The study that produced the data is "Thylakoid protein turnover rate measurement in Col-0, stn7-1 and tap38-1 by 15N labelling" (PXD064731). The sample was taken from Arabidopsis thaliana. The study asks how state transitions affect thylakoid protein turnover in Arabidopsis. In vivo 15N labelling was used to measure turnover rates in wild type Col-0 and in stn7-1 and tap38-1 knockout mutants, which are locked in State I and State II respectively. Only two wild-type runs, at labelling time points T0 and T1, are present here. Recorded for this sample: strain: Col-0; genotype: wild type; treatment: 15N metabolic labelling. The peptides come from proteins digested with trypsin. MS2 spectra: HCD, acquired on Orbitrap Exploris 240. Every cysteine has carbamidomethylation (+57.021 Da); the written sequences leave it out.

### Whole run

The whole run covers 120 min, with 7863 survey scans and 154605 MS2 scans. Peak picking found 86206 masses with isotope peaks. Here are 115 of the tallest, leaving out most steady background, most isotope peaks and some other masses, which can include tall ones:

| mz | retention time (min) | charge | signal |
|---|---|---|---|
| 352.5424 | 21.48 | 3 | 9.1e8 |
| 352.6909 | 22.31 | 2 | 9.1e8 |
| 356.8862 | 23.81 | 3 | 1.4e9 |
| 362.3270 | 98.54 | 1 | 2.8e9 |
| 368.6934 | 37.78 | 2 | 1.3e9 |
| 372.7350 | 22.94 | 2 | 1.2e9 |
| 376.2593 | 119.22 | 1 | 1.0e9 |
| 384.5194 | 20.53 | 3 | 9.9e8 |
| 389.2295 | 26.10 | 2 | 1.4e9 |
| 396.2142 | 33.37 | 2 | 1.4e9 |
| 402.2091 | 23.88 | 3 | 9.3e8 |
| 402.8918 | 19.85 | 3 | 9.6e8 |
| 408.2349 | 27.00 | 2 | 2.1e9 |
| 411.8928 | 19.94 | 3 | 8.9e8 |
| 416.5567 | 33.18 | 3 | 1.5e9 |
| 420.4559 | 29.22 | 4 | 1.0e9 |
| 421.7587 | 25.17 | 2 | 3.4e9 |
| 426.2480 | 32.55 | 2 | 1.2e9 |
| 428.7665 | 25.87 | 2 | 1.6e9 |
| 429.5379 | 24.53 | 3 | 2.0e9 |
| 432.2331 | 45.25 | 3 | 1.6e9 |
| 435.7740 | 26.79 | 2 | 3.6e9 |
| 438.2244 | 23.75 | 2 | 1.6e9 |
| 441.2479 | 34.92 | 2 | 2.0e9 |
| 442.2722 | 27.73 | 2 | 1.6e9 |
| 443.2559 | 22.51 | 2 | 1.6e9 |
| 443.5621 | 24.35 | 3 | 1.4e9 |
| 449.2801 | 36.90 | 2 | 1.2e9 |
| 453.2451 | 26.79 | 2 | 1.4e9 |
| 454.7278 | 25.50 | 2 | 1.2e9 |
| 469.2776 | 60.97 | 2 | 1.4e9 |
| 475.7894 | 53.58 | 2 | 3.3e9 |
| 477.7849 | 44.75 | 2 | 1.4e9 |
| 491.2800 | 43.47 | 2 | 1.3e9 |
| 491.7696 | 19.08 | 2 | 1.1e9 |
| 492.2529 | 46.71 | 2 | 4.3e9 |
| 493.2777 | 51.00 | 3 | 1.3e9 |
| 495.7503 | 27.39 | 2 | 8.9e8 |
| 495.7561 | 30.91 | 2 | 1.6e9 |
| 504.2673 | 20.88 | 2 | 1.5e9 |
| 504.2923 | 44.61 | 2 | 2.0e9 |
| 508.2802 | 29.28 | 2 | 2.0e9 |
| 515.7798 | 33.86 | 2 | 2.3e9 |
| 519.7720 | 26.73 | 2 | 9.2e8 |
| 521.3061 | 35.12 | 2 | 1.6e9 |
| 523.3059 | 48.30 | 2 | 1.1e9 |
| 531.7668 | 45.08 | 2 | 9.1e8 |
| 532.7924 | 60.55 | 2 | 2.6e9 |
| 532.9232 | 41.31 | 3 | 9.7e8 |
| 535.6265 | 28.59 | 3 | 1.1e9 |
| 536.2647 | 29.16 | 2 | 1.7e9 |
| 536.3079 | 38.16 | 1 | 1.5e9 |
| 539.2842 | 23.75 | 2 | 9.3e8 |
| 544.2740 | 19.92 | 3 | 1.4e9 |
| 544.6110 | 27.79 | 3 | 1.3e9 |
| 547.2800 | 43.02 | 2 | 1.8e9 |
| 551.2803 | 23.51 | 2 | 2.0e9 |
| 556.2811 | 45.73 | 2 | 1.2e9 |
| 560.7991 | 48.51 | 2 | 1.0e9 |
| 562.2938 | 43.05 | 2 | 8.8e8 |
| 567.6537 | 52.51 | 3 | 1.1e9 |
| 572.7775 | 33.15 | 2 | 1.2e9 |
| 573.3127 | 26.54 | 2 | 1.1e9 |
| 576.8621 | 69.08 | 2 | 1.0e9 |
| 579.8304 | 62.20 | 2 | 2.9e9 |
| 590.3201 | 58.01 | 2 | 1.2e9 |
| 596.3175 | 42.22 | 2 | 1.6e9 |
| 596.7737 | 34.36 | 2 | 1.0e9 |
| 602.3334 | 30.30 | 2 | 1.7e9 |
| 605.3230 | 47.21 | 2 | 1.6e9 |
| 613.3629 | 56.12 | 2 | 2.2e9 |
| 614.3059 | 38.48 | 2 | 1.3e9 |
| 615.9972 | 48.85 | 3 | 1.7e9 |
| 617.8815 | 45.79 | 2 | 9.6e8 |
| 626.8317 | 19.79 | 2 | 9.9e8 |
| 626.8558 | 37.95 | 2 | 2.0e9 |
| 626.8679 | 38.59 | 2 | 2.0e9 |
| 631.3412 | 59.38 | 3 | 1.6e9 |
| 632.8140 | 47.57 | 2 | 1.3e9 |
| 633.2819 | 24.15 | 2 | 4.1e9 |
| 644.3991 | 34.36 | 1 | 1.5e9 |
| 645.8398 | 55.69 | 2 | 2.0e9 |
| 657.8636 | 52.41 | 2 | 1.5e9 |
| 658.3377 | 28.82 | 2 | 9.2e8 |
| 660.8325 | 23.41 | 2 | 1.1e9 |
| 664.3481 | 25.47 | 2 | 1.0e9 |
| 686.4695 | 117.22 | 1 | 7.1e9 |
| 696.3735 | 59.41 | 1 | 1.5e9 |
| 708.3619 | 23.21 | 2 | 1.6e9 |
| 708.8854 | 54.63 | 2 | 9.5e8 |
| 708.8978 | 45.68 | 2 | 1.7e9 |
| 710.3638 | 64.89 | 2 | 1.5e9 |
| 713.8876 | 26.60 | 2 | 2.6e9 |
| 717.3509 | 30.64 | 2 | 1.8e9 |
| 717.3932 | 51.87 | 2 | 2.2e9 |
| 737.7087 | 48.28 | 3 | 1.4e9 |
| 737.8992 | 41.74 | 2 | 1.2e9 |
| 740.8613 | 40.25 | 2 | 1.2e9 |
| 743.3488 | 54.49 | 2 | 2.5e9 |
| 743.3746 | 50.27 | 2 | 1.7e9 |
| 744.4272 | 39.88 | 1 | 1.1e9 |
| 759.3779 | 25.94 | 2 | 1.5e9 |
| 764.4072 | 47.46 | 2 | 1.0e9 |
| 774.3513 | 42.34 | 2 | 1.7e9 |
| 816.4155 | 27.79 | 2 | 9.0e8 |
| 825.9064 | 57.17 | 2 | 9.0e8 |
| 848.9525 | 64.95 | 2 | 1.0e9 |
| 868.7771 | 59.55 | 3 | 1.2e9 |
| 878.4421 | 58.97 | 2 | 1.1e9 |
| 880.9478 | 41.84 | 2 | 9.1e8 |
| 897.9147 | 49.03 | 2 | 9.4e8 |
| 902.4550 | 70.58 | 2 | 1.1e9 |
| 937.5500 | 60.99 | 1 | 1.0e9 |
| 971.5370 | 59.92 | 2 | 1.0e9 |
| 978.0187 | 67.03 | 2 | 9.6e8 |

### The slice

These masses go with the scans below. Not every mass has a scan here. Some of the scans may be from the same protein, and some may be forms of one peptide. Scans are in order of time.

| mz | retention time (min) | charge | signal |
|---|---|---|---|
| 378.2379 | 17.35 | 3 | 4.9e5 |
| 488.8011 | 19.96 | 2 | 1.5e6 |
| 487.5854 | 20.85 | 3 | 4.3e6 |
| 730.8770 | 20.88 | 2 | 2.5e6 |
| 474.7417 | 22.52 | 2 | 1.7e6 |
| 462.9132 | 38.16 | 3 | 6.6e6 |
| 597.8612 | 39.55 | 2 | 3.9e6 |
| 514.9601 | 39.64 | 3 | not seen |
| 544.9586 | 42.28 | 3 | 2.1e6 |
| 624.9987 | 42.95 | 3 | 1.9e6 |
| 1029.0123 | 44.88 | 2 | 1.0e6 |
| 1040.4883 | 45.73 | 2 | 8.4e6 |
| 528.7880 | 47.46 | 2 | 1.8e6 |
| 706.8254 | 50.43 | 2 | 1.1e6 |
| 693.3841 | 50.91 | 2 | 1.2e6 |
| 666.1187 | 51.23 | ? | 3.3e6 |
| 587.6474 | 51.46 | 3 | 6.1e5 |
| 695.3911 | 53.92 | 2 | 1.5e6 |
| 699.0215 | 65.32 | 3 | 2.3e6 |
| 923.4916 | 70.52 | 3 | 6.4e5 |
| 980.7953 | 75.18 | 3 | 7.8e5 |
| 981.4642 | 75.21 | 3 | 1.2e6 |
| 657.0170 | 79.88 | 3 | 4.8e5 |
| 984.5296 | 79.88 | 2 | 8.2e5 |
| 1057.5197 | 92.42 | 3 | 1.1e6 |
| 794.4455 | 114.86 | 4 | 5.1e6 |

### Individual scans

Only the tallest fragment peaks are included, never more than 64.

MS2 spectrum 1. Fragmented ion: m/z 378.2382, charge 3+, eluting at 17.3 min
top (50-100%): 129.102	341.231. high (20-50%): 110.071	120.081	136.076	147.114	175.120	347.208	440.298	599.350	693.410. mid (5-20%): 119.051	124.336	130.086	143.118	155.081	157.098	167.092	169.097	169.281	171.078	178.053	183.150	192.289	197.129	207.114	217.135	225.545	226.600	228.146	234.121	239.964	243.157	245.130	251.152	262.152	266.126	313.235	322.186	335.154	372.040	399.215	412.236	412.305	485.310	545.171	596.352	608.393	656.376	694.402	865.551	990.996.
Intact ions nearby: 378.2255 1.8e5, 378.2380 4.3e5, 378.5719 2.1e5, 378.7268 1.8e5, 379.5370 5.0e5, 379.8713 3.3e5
Best hit: RAIVPALHQK, 99%
Source protein: Protein LUTEIN DEFICIENT 5, chloroplastic (CYP97A3, Q93VK5)
Peaks accounted for: 129.102 = y1-H2O, 341.231 = b3, 110.071 = immonium H, 440.298 = b4, 147.114 = y1, 693.410 = y6, 347.208 = y6++, 412.305 = a4, 313.235 = a3, 596.352 = y5, 130.086 = y1-NH3, 412.236 = y3, 608.393 = b6, 228.146 = b2

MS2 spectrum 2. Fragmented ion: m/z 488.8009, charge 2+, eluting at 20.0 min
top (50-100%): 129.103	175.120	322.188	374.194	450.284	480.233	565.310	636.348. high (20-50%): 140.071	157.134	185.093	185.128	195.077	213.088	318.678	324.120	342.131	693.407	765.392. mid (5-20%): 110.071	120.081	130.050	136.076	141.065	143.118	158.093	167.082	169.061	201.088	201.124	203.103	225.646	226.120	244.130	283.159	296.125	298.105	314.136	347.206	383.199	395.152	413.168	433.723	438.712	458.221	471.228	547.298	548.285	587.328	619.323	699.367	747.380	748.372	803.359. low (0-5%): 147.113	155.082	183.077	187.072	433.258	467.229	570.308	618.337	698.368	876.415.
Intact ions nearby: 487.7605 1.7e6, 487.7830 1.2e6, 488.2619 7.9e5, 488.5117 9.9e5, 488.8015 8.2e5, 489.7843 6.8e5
Best hit: unidentified

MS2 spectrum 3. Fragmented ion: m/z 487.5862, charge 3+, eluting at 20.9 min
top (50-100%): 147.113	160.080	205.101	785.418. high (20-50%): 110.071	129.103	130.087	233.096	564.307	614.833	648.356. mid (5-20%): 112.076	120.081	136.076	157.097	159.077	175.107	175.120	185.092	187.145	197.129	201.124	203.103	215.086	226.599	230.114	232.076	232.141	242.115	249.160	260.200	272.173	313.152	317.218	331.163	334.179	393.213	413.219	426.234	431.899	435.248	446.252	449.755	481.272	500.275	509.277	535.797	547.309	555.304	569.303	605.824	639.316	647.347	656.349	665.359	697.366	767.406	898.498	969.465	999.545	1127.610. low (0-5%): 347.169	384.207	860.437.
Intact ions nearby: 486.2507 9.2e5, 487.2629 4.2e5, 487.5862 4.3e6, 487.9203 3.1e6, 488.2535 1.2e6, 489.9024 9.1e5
Best hit: MTTGATIHTTEGLK, 99%
Source protein: Protein LUTEIN DEFICIENT 5, chloroplastic (CYP97A3, Q93VK5)
Peaks accounted for: 785.418 = y7, 205.101 = a2, 147.113 = y1, 129.103 = y1-H2O, 130.087 = y1-NH3, 110.071 = immonium H, 614.833 = y12++, 648.356 = y6, 564.307 = y11++, 233.096 = b2, 999.545 = y9, 230.114 = internal TGA, 393.213 = y7++, 898.498 = y8, 159.077 = internal TG, 1127.610 = y11, 665.359 = y13++, 605.824 = y12-H2O++, 317.218 = y3, 185.092 = internal TT-H2O, 203.103 = internal TT, 547.309 = y5, 331.163 = internal TTGA, 215.086 = b2-H2O, 767.406 = y7-H2O, 260.200 = y2, 500.275 = y9++, 175.107 = internal TT-CO, 656.349 = y13-H2O++, 535.797 = y10++, 555.304 = y11-H2O++, 449.755 = y8++, 384.207 = y7-H2O++

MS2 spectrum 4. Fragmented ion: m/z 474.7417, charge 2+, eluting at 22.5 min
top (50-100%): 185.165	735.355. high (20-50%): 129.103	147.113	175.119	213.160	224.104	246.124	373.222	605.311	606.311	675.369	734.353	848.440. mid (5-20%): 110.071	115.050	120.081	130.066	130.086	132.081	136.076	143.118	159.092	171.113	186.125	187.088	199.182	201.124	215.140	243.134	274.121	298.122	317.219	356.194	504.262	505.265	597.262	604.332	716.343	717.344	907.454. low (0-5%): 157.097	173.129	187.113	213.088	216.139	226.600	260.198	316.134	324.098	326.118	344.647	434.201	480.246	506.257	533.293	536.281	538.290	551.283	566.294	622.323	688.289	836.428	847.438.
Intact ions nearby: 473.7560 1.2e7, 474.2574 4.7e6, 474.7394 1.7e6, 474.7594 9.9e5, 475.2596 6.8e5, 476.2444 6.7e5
Best hit: SWAASEGIK, 99%
Source protein: Long chain acyl-CoA synthetase 6, peroxisomal (LACS6, Q8LPS1)
Peaks accounted for: 129.103 = y1-H2O, 675.369 = y7, 246.124 = a2, 147.113 = y1, 130.086 = y1-NH3, 274.121 = b2, 604.332 = y6, 159.092 = immonium W, 317.219 = y3, 533.293 = y5, 260.198 = y2

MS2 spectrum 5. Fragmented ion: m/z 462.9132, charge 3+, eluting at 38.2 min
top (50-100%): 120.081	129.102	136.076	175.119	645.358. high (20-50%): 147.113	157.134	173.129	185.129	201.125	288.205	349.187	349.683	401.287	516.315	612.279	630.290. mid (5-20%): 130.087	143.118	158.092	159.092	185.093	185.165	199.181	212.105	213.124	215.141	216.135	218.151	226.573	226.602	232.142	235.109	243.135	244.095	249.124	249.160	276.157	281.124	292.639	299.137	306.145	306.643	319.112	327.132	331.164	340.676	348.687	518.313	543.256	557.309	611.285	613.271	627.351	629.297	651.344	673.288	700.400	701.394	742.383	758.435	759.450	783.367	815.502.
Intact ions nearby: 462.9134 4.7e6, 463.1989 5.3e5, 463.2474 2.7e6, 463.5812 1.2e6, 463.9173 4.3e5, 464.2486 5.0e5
Best hit: SKDPNSLEDLLR, 99%
Source protein: ATP synthase protein YMF19 (YMF19, P93303)
Peaks accounted for: 645.358 = y5, 175.119 = y1, 516.315 = y4, 401.287 = y3, 288.205 = y2, 627.351 = y5-H2O, 216.135 = b2, 629.297 = b6, 611.285 = b6-H2O, 742.383 = b7, 331.164 = b3, 758.435 = y6, 299.137 = internal PNS, 158.092 = y1-NH3, 281.124 = internal PNS-H2O, 306.145 = b6-H2O++, 327.132 = internal DPN

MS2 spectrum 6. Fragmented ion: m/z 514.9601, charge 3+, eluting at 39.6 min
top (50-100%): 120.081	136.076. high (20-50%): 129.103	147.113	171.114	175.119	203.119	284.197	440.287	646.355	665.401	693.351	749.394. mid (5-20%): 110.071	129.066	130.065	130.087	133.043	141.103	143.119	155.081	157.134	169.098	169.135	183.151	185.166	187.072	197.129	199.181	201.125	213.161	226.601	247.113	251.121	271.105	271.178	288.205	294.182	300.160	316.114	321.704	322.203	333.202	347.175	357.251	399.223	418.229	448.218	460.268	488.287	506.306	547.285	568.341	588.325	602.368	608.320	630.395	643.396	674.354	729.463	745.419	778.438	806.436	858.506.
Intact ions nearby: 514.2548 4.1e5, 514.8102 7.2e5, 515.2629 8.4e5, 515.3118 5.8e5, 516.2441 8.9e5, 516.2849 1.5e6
Best hit: RFNFQIAPGAPPVK selected as M+1, 85% / another sequence or form, 15%
Source protein: Protein LUTEIN DEFICIENT 5, chloroplastic (CYP97A3, Q93VK5)
Peaks accounted for: 120.081 = immonium F, 693.351 = b5, 665.401 = y7, 129.103 = y1-H2O, 147.113 = y1, 440.287 = y4, 547.285 = b4-H2O, 333.202 = y7++, 347.175 = b5++, 130.087 = y1-NH3, 806.436 = b6, 778.438 = a6, 568.341 = y6, 294.182 = internal PPV

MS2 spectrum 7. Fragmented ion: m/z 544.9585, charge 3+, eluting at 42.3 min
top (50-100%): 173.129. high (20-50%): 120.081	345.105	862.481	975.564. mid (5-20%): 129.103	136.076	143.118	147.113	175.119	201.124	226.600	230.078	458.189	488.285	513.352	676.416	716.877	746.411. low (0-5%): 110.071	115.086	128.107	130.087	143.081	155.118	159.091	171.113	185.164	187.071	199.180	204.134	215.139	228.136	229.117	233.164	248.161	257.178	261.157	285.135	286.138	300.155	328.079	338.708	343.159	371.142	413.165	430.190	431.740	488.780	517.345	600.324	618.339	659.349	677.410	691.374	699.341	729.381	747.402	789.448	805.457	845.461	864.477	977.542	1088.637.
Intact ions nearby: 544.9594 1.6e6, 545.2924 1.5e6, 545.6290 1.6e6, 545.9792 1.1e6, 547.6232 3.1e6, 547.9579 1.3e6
Best hit: SIDNDILGEYPIKR, 99%
Source protein: Protein LUTEIN DEFICIENT 5, chloroplastic (CYP97A3, Q93VK5)
Peaks accounted for: 173.129 = a2, 862.481 = y7, 345.105 = internal DND, 975.564 = y8, 201.124 = b2, 136.076 = immonium Y, 513.352 = y4, 175.119 = y1, 230.078 = internal DN, 676.416 = y5, 716.877 = y12++, 458.189 = internal IDND, 143.118 = internal LG-CO, 488.285 = y8++, 805.457 = y6, 171.113 = internal LG, 845.461 = y7-NH3, 430.190 = b4, 229.117 = internal ID, 431.740 = y7++, 257.178 = y4++, 338.708 = y5++, 413.165 = b4-NH3, 343.159 = internal IDN, 1088.637 = y9, 300.155 = internal LGE, 187.071 = internal GE

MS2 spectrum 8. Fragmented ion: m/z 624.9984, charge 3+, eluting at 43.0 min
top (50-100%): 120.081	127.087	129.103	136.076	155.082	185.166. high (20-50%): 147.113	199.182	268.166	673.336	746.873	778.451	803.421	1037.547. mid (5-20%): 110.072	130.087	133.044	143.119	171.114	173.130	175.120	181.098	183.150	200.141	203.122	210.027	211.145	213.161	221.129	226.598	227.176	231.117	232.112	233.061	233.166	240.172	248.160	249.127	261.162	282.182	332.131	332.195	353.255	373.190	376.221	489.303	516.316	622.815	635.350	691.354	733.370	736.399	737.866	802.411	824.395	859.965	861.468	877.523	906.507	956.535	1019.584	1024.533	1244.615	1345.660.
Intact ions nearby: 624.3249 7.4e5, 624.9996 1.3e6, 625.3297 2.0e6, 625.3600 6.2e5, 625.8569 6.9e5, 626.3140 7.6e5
Best hit: GPIIFTGYYKDEIQTK, 99%
Source protein: Long chain acyl-CoA synthetase 6, peroxisomal (LACS6, Q8LPS1)
Peaks accounted for: 155.082 = b2, 127.087 = a2, 129.103 = y1-H2O, 136.076 = immonium Y, 120.081 = immonium F, 803.421 = y13++, 746.873 = y12++, 268.166 = b3, 673.336 = y11++, 147.113 = y1, 199.182 = internal II-CO, 248.160 = y2, 183.150 = internal PI-CO, 233.166 = internal IF-CO, 240.172 = a3, 1024.533 = y8, 733.370 = y6, 861.468 = y7, 130.087 = y1-NH3, 622.815 = y10++, 1244.615 = y10, 737.866 = y12-H2O++, 211.145 = internal PI, 227.176 = internal II, 1345.660 = y11, 376.221 = y3, 261.162 = internal IF, 859.965 = y14++, 489.303 = y4

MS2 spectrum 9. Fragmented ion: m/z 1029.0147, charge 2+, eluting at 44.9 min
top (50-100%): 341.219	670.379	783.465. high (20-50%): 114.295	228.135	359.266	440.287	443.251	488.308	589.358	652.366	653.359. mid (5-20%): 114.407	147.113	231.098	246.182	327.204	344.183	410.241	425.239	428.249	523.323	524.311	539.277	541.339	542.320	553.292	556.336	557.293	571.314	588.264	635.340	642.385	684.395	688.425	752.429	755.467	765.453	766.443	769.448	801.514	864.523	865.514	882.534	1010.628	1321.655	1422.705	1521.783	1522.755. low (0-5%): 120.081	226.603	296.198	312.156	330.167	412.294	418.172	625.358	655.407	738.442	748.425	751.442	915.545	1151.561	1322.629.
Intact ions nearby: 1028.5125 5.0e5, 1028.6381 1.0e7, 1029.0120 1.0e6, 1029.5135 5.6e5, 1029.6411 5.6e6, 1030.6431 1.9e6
Best hit: unidentified

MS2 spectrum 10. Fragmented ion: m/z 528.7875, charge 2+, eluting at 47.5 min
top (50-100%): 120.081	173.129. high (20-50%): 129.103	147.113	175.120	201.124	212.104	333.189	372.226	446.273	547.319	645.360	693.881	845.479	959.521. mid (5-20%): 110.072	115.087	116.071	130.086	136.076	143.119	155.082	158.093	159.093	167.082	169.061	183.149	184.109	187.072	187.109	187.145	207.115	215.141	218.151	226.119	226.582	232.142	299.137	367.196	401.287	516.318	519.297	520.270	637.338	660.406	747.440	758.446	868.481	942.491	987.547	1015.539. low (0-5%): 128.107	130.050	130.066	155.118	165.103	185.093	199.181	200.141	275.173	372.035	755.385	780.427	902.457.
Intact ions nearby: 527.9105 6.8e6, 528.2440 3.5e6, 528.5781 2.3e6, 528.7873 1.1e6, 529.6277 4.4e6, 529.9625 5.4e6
Relative to scan 5, this peptide measures about 330.16 Da lighter. Recurring here: that scan's y1, y3, y4, y5 and y6. Moved by the same mass: scan 5's b6 to 299.137 (b3 here).
Best hit: PNSLEDLLR, 99%
Source protein: ATP synthase protein YMF19 (YMF19, P93303)
Peaks accounted for: 959.521 = y8, 845.479 = y7, 212.104 = b2, 175.120 = y1, 645.360 = y5, 758.446 = y6, 942.491 = y8-NH3, 401.287 = y3, 299.137 = b3, 184.109 = a2, 516.318 = y4, 158.093 = y1-NH3

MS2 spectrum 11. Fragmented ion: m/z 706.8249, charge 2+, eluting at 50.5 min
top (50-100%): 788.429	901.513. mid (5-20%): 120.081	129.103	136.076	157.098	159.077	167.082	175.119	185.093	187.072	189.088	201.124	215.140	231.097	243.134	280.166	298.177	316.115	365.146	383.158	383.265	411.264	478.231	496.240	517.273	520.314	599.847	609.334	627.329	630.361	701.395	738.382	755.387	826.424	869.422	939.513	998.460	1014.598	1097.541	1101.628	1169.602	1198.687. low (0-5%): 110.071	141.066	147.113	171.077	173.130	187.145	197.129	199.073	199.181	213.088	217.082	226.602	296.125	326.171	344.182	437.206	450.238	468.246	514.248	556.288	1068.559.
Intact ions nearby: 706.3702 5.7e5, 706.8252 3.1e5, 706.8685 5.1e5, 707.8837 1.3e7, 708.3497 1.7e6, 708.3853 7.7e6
Best hit: GEEVEMESLFSR, 99%
Source protein: Protein LUTEIN DEFICIENT 5, chloroplastic (CYP97A3, Q93VK5)
Peaks accounted for: 998.460 = y8, 187.072 = b2, 120.081 = immonium F, 869.422 = y7, 175.119 = y1, 316.115 = b3, 159.077 = a2, 609.334 = y5, 738.382 = y6, 1097.541 = y9

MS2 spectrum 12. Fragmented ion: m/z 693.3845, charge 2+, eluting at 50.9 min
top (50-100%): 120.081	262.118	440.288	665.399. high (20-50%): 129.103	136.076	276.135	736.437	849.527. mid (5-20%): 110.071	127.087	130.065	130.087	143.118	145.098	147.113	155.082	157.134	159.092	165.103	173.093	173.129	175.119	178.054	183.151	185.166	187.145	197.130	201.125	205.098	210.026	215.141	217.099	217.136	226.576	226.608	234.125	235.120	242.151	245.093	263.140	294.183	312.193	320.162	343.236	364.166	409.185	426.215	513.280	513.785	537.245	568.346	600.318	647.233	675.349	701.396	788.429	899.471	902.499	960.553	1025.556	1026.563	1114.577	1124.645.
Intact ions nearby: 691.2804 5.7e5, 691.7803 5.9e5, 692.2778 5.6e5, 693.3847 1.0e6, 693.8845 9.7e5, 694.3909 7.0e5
Best hit: FNFQIAPGAPPVK, 99%
Source protein: Protein LUTEIN DEFICIENT 5, chloroplastic (CYP97A3, Q93VK5)
Peaks accounted for: 120.081 = immonium F, 440.288 = y4, 665.399 = y7, 262.118 = b2, 736.437 = y8, 129.103 = y1-H2O, 849.527 = y9, 276.135 = internal FQ, 147.113 = y1, 409.185 = b3, 155.082 = internal PG, 245.093 = b2-NH3, 127.087 = internal PG-CO, 234.125 = a2, 1124.645 = y11, 242.151 = internal QI, 960.553 = y10-NH3, 294.183 = internal PPV, 197.130 = internal PV, 537.245 = b4, 130.087 = y1-NH3, 568.346 = y6, 343.236 = y3

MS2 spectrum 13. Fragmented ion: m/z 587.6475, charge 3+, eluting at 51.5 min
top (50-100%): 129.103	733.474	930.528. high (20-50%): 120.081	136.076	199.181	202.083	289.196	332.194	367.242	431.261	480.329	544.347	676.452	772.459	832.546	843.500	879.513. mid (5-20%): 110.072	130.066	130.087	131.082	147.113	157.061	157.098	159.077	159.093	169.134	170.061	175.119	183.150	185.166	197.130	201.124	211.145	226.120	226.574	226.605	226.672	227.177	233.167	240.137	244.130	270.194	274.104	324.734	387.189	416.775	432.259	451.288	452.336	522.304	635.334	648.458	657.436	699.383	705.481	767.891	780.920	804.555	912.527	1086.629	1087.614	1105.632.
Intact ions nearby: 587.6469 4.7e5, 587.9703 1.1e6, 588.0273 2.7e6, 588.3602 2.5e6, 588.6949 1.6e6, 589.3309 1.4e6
Best hit: LINDTLDDLIATCKR, 60% / another sequence or form, 40%
Source protein: Protein LUTEIN DEFICIENT 5, chloroplastic (CYP97A3, Q93VK5), if the peptide is right
Peaks accounted for: 199.181 = a2, 843.500 = y7-H2O, 175.119 = y1, 635.334 = y5, 767.891 = y13++, 227.177 = b2
Further peaks fit a co-eluting peptide: LRPIPVGVSADLLVGQK/3 at m/z 588.03, with 147.113 = y1, 270.194 = b2, 332.194 = y3, 431.261 = y4, 480.329 = b4, 544.347 = y5, 676.452 = b6, 733.474 = b7, 772.459 = y7, 832.546 = b8, 930.528 = y9, 1105.632 = b11

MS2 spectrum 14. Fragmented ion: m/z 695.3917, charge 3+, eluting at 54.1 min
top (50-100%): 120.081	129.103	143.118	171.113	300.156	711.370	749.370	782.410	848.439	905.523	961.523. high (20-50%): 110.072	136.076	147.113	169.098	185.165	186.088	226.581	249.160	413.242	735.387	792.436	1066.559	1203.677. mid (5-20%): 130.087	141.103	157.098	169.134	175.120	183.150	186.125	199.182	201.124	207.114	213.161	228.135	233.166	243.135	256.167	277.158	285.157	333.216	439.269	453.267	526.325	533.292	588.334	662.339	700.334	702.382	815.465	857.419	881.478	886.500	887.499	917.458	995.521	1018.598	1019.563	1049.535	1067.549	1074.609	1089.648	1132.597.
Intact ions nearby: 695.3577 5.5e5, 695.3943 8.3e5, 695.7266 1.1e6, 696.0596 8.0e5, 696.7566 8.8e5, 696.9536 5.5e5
Best hit: GVVLTHANLIANVAGSSFSVK, 99%
Source protein: Long chain acyl-CoA synthetase 6, peroxisomal (LACS6, Q8LPS1)
Peaks accounted for: 782.410 = y8, 905.523 = b9, 120.081 = immonium F, 129.103 = a2, 711.370 = y7, 147.113 = y1, 1203.677 = b12, 1066.559 = y11, 792.436 = b8, 110.072 = immonium H, 881.478 = y9, 995.521 = y10, 130.087 = y1-NH3, 1089.648 = b11, 1018.598 = b10, 1049.535 = y11-NH3, 157.098 = b2, 228.135 = internal VAG, 285.157 = internal ANV, 333.216 = y3, 256.167 = b3, 453.267 = b9++

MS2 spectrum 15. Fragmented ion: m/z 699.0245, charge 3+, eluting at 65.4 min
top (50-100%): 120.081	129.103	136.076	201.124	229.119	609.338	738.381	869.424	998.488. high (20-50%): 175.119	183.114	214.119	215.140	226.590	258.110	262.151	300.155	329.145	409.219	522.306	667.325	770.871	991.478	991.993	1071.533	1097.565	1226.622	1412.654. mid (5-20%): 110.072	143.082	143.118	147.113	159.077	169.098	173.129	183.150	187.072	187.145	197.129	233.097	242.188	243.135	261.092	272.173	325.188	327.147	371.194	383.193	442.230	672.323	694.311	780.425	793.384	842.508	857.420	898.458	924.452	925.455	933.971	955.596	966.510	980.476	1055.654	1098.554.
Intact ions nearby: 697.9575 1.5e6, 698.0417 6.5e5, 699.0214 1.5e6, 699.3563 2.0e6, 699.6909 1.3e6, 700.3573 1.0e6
Against scan 11, the neutral mass is about 682.42 Da heavier. Recurring here: scan 11's y1, y5, y6 and y7.
Best hit: LDAAALKGEEVEMESLFSR, 99%
Source protein: Protein LUTEIN DEFICIENT 5, chloroplastic (CYP97A3, Q93VK5)
Peaks accounted for: 229.119 = b2, 869.424 = y7, 609.338 = y5, 738.381 = y6, 120.081 = immonium F, 201.124 = a2, 409.219 = y3, 1412.654 = y12, 175.119 = y1, 300.155 = b3, 522.306 = y4, 1226.622 = b12, 214.119 = internal AAA, 258.110 = internal DAA, 262.151 = y2, 329.145 = internal DAAA, 770.871 = y13++, 991.478 = y18++, 242.188 = internal LK, 442.230 = b5, 933.971 = y17++, 261.092 = internal EM, 371.194 = b4, 187.072 = internal DA, 925.455 = y17-NH3++, 159.077 = internal DA-CO, 143.082 = internal AA, 233.097 = internal EM-CO, 898.458 = y16++

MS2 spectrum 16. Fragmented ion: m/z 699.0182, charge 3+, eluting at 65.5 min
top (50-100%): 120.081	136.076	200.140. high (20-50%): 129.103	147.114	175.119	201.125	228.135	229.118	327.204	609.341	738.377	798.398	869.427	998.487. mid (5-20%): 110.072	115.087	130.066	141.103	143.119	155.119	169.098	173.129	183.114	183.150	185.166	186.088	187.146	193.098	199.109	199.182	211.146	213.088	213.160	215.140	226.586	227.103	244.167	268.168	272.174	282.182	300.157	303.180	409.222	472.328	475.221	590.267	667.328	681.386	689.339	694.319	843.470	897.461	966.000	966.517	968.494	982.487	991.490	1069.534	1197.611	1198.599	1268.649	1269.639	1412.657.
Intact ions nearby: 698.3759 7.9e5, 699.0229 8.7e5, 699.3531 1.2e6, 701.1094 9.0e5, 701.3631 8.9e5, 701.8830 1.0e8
The same precursor as scan 15 and at about the same time. Shared peaks include that scan's b3, y1, y3, y5, y6, y7, y12 and y18++.
Best hit: LDAAALKGEEVEMESLFSR, 98%
Source protein: Protein LUTEIN DEFICIENT 5, chloroplastic (CYP97A3, Q93VK5)
Peaks accounted for: 120.081 = immonium F, 175.119 = y1, 609.341 = y5, 229.118 = b2, 201.125 = a2, 869.427 = y7, 998.487 = y8, 738.377 = y6, 1412.657 = y12, 409.222 = y3, 300.157 = b3, 991.490 = y18++, 982.487 = y18-H2O++
Further peaks fit a co-eluting peptide: NLVSLINAAGATAVGLSGHDGR/3 at m/z 698.38, with 228.135 = b2, 327.204 = b3, 897.461 = y9, 968.494 = y10, 1197.611 = y13, 1268.649 = y14

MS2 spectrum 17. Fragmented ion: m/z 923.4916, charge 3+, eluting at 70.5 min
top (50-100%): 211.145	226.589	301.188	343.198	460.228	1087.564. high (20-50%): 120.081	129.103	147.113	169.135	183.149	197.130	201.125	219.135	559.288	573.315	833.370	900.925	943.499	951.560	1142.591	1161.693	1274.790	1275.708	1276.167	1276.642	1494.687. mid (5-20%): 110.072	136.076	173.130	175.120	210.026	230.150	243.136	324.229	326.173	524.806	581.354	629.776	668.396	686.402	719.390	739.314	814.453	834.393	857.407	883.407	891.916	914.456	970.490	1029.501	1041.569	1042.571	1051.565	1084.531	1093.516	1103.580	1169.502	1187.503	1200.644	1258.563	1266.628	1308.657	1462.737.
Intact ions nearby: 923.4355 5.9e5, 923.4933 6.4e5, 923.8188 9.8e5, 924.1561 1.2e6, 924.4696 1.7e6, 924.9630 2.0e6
Best hit: TKPLDIPSVPILPMDTSRDEVSSALS, 90%
Source protein: Protein LUTEIN DEFICIENT 5, chloroplastic (CYP97A3, Q93VK5)
Peaks accounted for: 951.560 = b9, 219.135 = y2, 900.925 = y17-NH3++, 1274.790 = b12, 201.125 = y2-H2O, 1494.687 = y14, 1161.693 = b11, 668.396 = b6, 739.314 = y14-NH3++, 1103.580 = b20++, 524.806 = b10++, 230.150 = b2, 581.354 = b11++

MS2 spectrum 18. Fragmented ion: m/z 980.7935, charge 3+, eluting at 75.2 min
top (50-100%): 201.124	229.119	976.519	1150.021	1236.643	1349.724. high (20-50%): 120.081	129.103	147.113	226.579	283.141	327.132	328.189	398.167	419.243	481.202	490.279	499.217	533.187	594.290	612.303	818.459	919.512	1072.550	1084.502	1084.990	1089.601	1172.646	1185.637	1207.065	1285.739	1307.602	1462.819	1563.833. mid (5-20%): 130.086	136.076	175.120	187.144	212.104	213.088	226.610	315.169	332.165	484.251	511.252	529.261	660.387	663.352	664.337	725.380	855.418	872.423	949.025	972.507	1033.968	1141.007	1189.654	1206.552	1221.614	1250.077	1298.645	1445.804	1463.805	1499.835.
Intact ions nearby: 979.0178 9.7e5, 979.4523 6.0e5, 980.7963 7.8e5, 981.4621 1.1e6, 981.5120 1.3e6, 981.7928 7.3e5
Best hit: DLVNSIMTDCDINLDGELDREEFVK, 90%
Source protein: hypothetical protein (At1g64850, A0A178WGJ4)
Peaks accounted for: 201.124 = a2, 229.119 = b2, 1150.021 = y19++, 1084.502 = y18++, 120.081 = immonium F, 147.113 = y1, 129.103 = y1-H2O, 328.189 = b3, 511.252 = b5-H2O, 1221.614 = y10, 1250.077 = y21++, 1033.968 = y17++, 529.261 = b5, 332.165 = internal SIM, 1206.552 = y20++, 130.086 = y1-NH3, 315.169 = internal NSI, 1141.007 = y19-H2O++
Further peaks fit a co-eluting peptide: DPNATIIM[Oxidation]LGTGTGIAPFR/2 at m/z 981.02, with 175.120 = y1, 213.088 = b2, 327.132 = b3, 398.167 = b4, 419.243 = y3, 490.279 = y4, 499.217 = b5, 612.303 = b6, 660.387 = y6, 818.459 = y8, 872.423 = b8, 976.519 = y10, 1236.643 = y12, 1349.724 = y13, 1462.819 = y14

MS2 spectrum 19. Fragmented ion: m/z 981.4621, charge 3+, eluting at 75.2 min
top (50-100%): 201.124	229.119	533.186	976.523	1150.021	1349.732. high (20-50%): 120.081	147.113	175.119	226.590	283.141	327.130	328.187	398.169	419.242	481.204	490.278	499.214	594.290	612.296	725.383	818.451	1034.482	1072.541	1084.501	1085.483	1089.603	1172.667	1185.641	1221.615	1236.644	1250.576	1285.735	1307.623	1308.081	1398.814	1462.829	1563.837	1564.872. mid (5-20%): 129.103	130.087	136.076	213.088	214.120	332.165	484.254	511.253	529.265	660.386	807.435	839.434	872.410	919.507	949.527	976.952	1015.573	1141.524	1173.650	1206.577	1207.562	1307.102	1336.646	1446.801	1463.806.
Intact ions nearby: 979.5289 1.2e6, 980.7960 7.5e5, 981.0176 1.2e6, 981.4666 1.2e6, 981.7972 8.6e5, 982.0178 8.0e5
Best hit: DLVNSIMTDCDINLDGELDREEFVK selected as M+2, 90%
Source protein: hypothetical protein (At1g64850, A0A178WGJ4)
Peaks accounted for: 201.124 = a2, 229.119 = b2, 1150.021 = y19++, 1084.501 = y18++, 120.081 = immonium F, 1221.615 = y10, 147.113 = y1, 328.187 = b3, 1206.577 = y20++, 129.103 = y1-H2O, 529.265 = b5, 511.253 = b5-H2O, 332.165 = internal SIM, 1307.102 = y22++, 807.435 = y6, 1336.646 = y11, 130.087 = y1-NH3

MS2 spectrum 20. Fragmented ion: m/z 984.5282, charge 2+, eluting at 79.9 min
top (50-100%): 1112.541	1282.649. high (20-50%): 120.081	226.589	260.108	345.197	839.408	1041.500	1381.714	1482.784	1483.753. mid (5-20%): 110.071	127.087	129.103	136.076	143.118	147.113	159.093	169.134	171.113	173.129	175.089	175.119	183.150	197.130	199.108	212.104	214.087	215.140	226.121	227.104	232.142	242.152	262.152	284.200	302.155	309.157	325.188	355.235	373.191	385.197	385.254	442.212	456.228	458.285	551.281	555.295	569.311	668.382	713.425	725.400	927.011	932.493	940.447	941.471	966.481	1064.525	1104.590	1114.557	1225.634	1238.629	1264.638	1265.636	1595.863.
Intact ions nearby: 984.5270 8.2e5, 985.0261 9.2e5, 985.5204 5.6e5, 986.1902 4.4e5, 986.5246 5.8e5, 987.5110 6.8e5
Best hit: AMGILTVGIATTPFSFEGR, 99%
Source protein: Cell division protein FtsZ homolog 2-1, chloroplastic (FTSZ2-1, O82533)
Peaks accounted for: 1282.649 = y12, 1112.541 = y10, 839.408 = y7, 260.108 = b3, 1482.784 = y14, 1041.500 = y9, 1381.714 = y13, 345.197 = a4, 120.081 = immonium F, 1225.634 = y11, 373.191 = b4, 1595.863 = y15, 940.447 = y8, 143.118 = internal GI-CO, 175.119 = y1, 232.142 = y2, 569.311 = b6-H2O, 197.130 = internal LT-H2O, 302.155 = internal MGI, 1265.636 = y12-NH3, 199.108 = internal TP, 668.382 = b7-H2O, 175.089 = a2, 215.140 = internal LT, 242.152 = internal GIA, 171.113 = internal GI, 725.400 = b8-H2O, 1264.638 = y12-H2O, 284.200 = internal GIL

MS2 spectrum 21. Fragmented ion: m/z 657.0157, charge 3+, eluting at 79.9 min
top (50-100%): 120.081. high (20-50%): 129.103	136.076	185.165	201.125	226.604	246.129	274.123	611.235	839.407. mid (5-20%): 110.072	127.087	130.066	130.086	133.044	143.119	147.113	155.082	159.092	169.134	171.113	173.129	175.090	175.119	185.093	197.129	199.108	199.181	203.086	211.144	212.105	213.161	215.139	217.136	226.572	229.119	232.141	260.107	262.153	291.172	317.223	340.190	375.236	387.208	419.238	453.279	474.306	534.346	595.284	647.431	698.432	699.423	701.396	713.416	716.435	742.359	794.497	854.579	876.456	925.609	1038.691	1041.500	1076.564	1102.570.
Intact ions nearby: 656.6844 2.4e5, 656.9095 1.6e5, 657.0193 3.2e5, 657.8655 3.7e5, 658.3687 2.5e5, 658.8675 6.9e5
Best hit: AMGILTVGIATTPFSFEGR selected as M+1, 90%
Source protein: Cell division protein FtsZ homolog 2-1, chloroplastic (FTSZ2-1, O82533)
Peaks accounted for: 120.081 = immonium F, 839.407 = y7, 175.090 = a2, 175.119 = y1, 260.107 = b3, 203.086 = b2, 742.359 = y6, 232.141 = y2, 595.284 = y5, 1041.500 = y9

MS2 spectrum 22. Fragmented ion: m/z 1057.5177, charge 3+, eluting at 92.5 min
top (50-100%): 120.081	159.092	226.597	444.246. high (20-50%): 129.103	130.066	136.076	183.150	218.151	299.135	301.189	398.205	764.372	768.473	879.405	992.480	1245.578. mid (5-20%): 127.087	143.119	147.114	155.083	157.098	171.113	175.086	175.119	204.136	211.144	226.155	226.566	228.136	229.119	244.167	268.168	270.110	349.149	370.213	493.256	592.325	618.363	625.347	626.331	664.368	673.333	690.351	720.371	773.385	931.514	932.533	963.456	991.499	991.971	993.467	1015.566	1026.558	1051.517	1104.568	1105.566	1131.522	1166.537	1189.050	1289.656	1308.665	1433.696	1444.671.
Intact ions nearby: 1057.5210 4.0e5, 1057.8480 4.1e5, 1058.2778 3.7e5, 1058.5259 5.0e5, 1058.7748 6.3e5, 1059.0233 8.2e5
Best hit: IGIPSNVLDFMFDWTGSDQDYPKVPEAK selected as M+1, 85% / another sequence or form, 15%
Source protein: Protein LUTEIN DEFICIENT 5, chloroplastic (CYP97A3, Q93VK5)
Peaks accounted for: 444.246 = y4, 159.092 = immonium W, 120.081 = immonium F, 129.103 = y1-H2O, 218.151 = y2, 299.135 = internal PSN, 768.473 = y7, 136.076 = immonium Y, 398.205 = internal PSNV, 992.480 = y17++ iso1, 147.114 = y1, 171.113 = b2, 268.168 = internal GIP, 991.971 = y17++, 1051.517 = precursor-NH3+++, 1289.656 = y11, 1433.696 = y13, 143.119 = a2, 664.368 = b7-NH3

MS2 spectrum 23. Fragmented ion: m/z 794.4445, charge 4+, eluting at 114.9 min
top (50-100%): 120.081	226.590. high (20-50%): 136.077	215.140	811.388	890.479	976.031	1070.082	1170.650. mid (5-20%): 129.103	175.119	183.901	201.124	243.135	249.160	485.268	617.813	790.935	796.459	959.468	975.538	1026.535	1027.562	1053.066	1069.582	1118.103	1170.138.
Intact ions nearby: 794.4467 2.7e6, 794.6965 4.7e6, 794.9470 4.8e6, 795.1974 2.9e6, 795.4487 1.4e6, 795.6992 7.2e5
Best hit: no confident match

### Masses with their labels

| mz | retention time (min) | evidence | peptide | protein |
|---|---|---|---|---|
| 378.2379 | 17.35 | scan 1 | RAIVPALHQK | CYP97A3 |
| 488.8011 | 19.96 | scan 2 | unlabelled | - |
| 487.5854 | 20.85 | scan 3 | MTTGATIHTTEGLK | CYP97A3 |
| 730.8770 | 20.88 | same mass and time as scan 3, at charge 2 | MTTGATIHTTEGLK | CYP97A3 |
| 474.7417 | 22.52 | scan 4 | SWAASEGIK | LACS6 |
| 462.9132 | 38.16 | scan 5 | SKDPNSLEDLLR | YMF19 |
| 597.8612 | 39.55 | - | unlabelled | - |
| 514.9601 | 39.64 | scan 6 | RFNFQIAPGAPPVK selected as M+1 | CYP97A3 |
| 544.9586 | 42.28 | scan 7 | SIDNDILGEYPIKR | CYP97A3 |
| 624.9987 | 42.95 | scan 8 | GPIIFTGYYKDEIQTK | LACS6 |
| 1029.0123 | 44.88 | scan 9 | unlabelled | - |
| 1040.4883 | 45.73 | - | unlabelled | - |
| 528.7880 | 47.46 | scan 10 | PNSLEDLLR | YMF19 |
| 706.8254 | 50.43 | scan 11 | GEEVEMESLFSR | CYP97A3 |
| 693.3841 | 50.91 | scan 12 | FNFQIAPGAPPVK | CYP97A3 |
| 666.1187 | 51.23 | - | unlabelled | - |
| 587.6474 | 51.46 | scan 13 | LINDTLDDLIATCKR (uncertain) | CYP97A3, if the peptide is right |
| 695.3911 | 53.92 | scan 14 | GVVLTHANLIANVAGSSFSVK | LACS6 |
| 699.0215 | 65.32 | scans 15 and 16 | LDAAALKGEEVEMESLFSR | CYP97A3 |
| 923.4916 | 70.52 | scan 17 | TKPLDIPSVPILPMDTSRDEVSSALS | CYP97A3 |
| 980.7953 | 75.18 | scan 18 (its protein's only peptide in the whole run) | DLVNSIMTDCDINLDGELDREEFVK | hypothetical protein (A0A178WGJ4) (rests on one peptide) |
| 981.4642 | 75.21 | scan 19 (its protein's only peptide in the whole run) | DLVNSIMTDCDINLDGELDREEFVK selected as M+2 | hypothetical protein (A0A178WGJ4) (rests on one peptide) |
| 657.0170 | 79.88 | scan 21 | AMGILTVGIATTPFSFEGR selected as M+1 | FTSZ2-1 |
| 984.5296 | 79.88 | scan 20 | AMGILTVGIATTPFSFEGR | FTSZ2-1 |
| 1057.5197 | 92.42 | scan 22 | IGIPSNVLDFMFDWTGSDQDYPKVPEAK selected as M+1 | CYP97A3 |
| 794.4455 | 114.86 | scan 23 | unlabelled | - |

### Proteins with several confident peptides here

- Scans 1, 3, 6, 7, 11, 12, 15, 16, 17 and 22: 9 peptides of Protein LUTEIN DEFICIENT 5, chloroplastic (CYP97A3, Q93VK5). These scans cover residues 90-117, 202-211, 231-249, 448-461, 536-563 and 570-595 of its 595 residues. Scan 13 may belong here too.
- Scans 4, 8 and 14: 3 peptides of Long chain acyl-CoA synthetase 6, peroxisomal (LACS6, Q8LPS1). These scans cover residues 278-298, 505-520 and 603-611 of its 701 residues.
- Scans 5 and 10: 2 peptides of ATP synthase protein YMF19 (YMF19, P93303). These scans cover residues 57-68 of its 158 residues.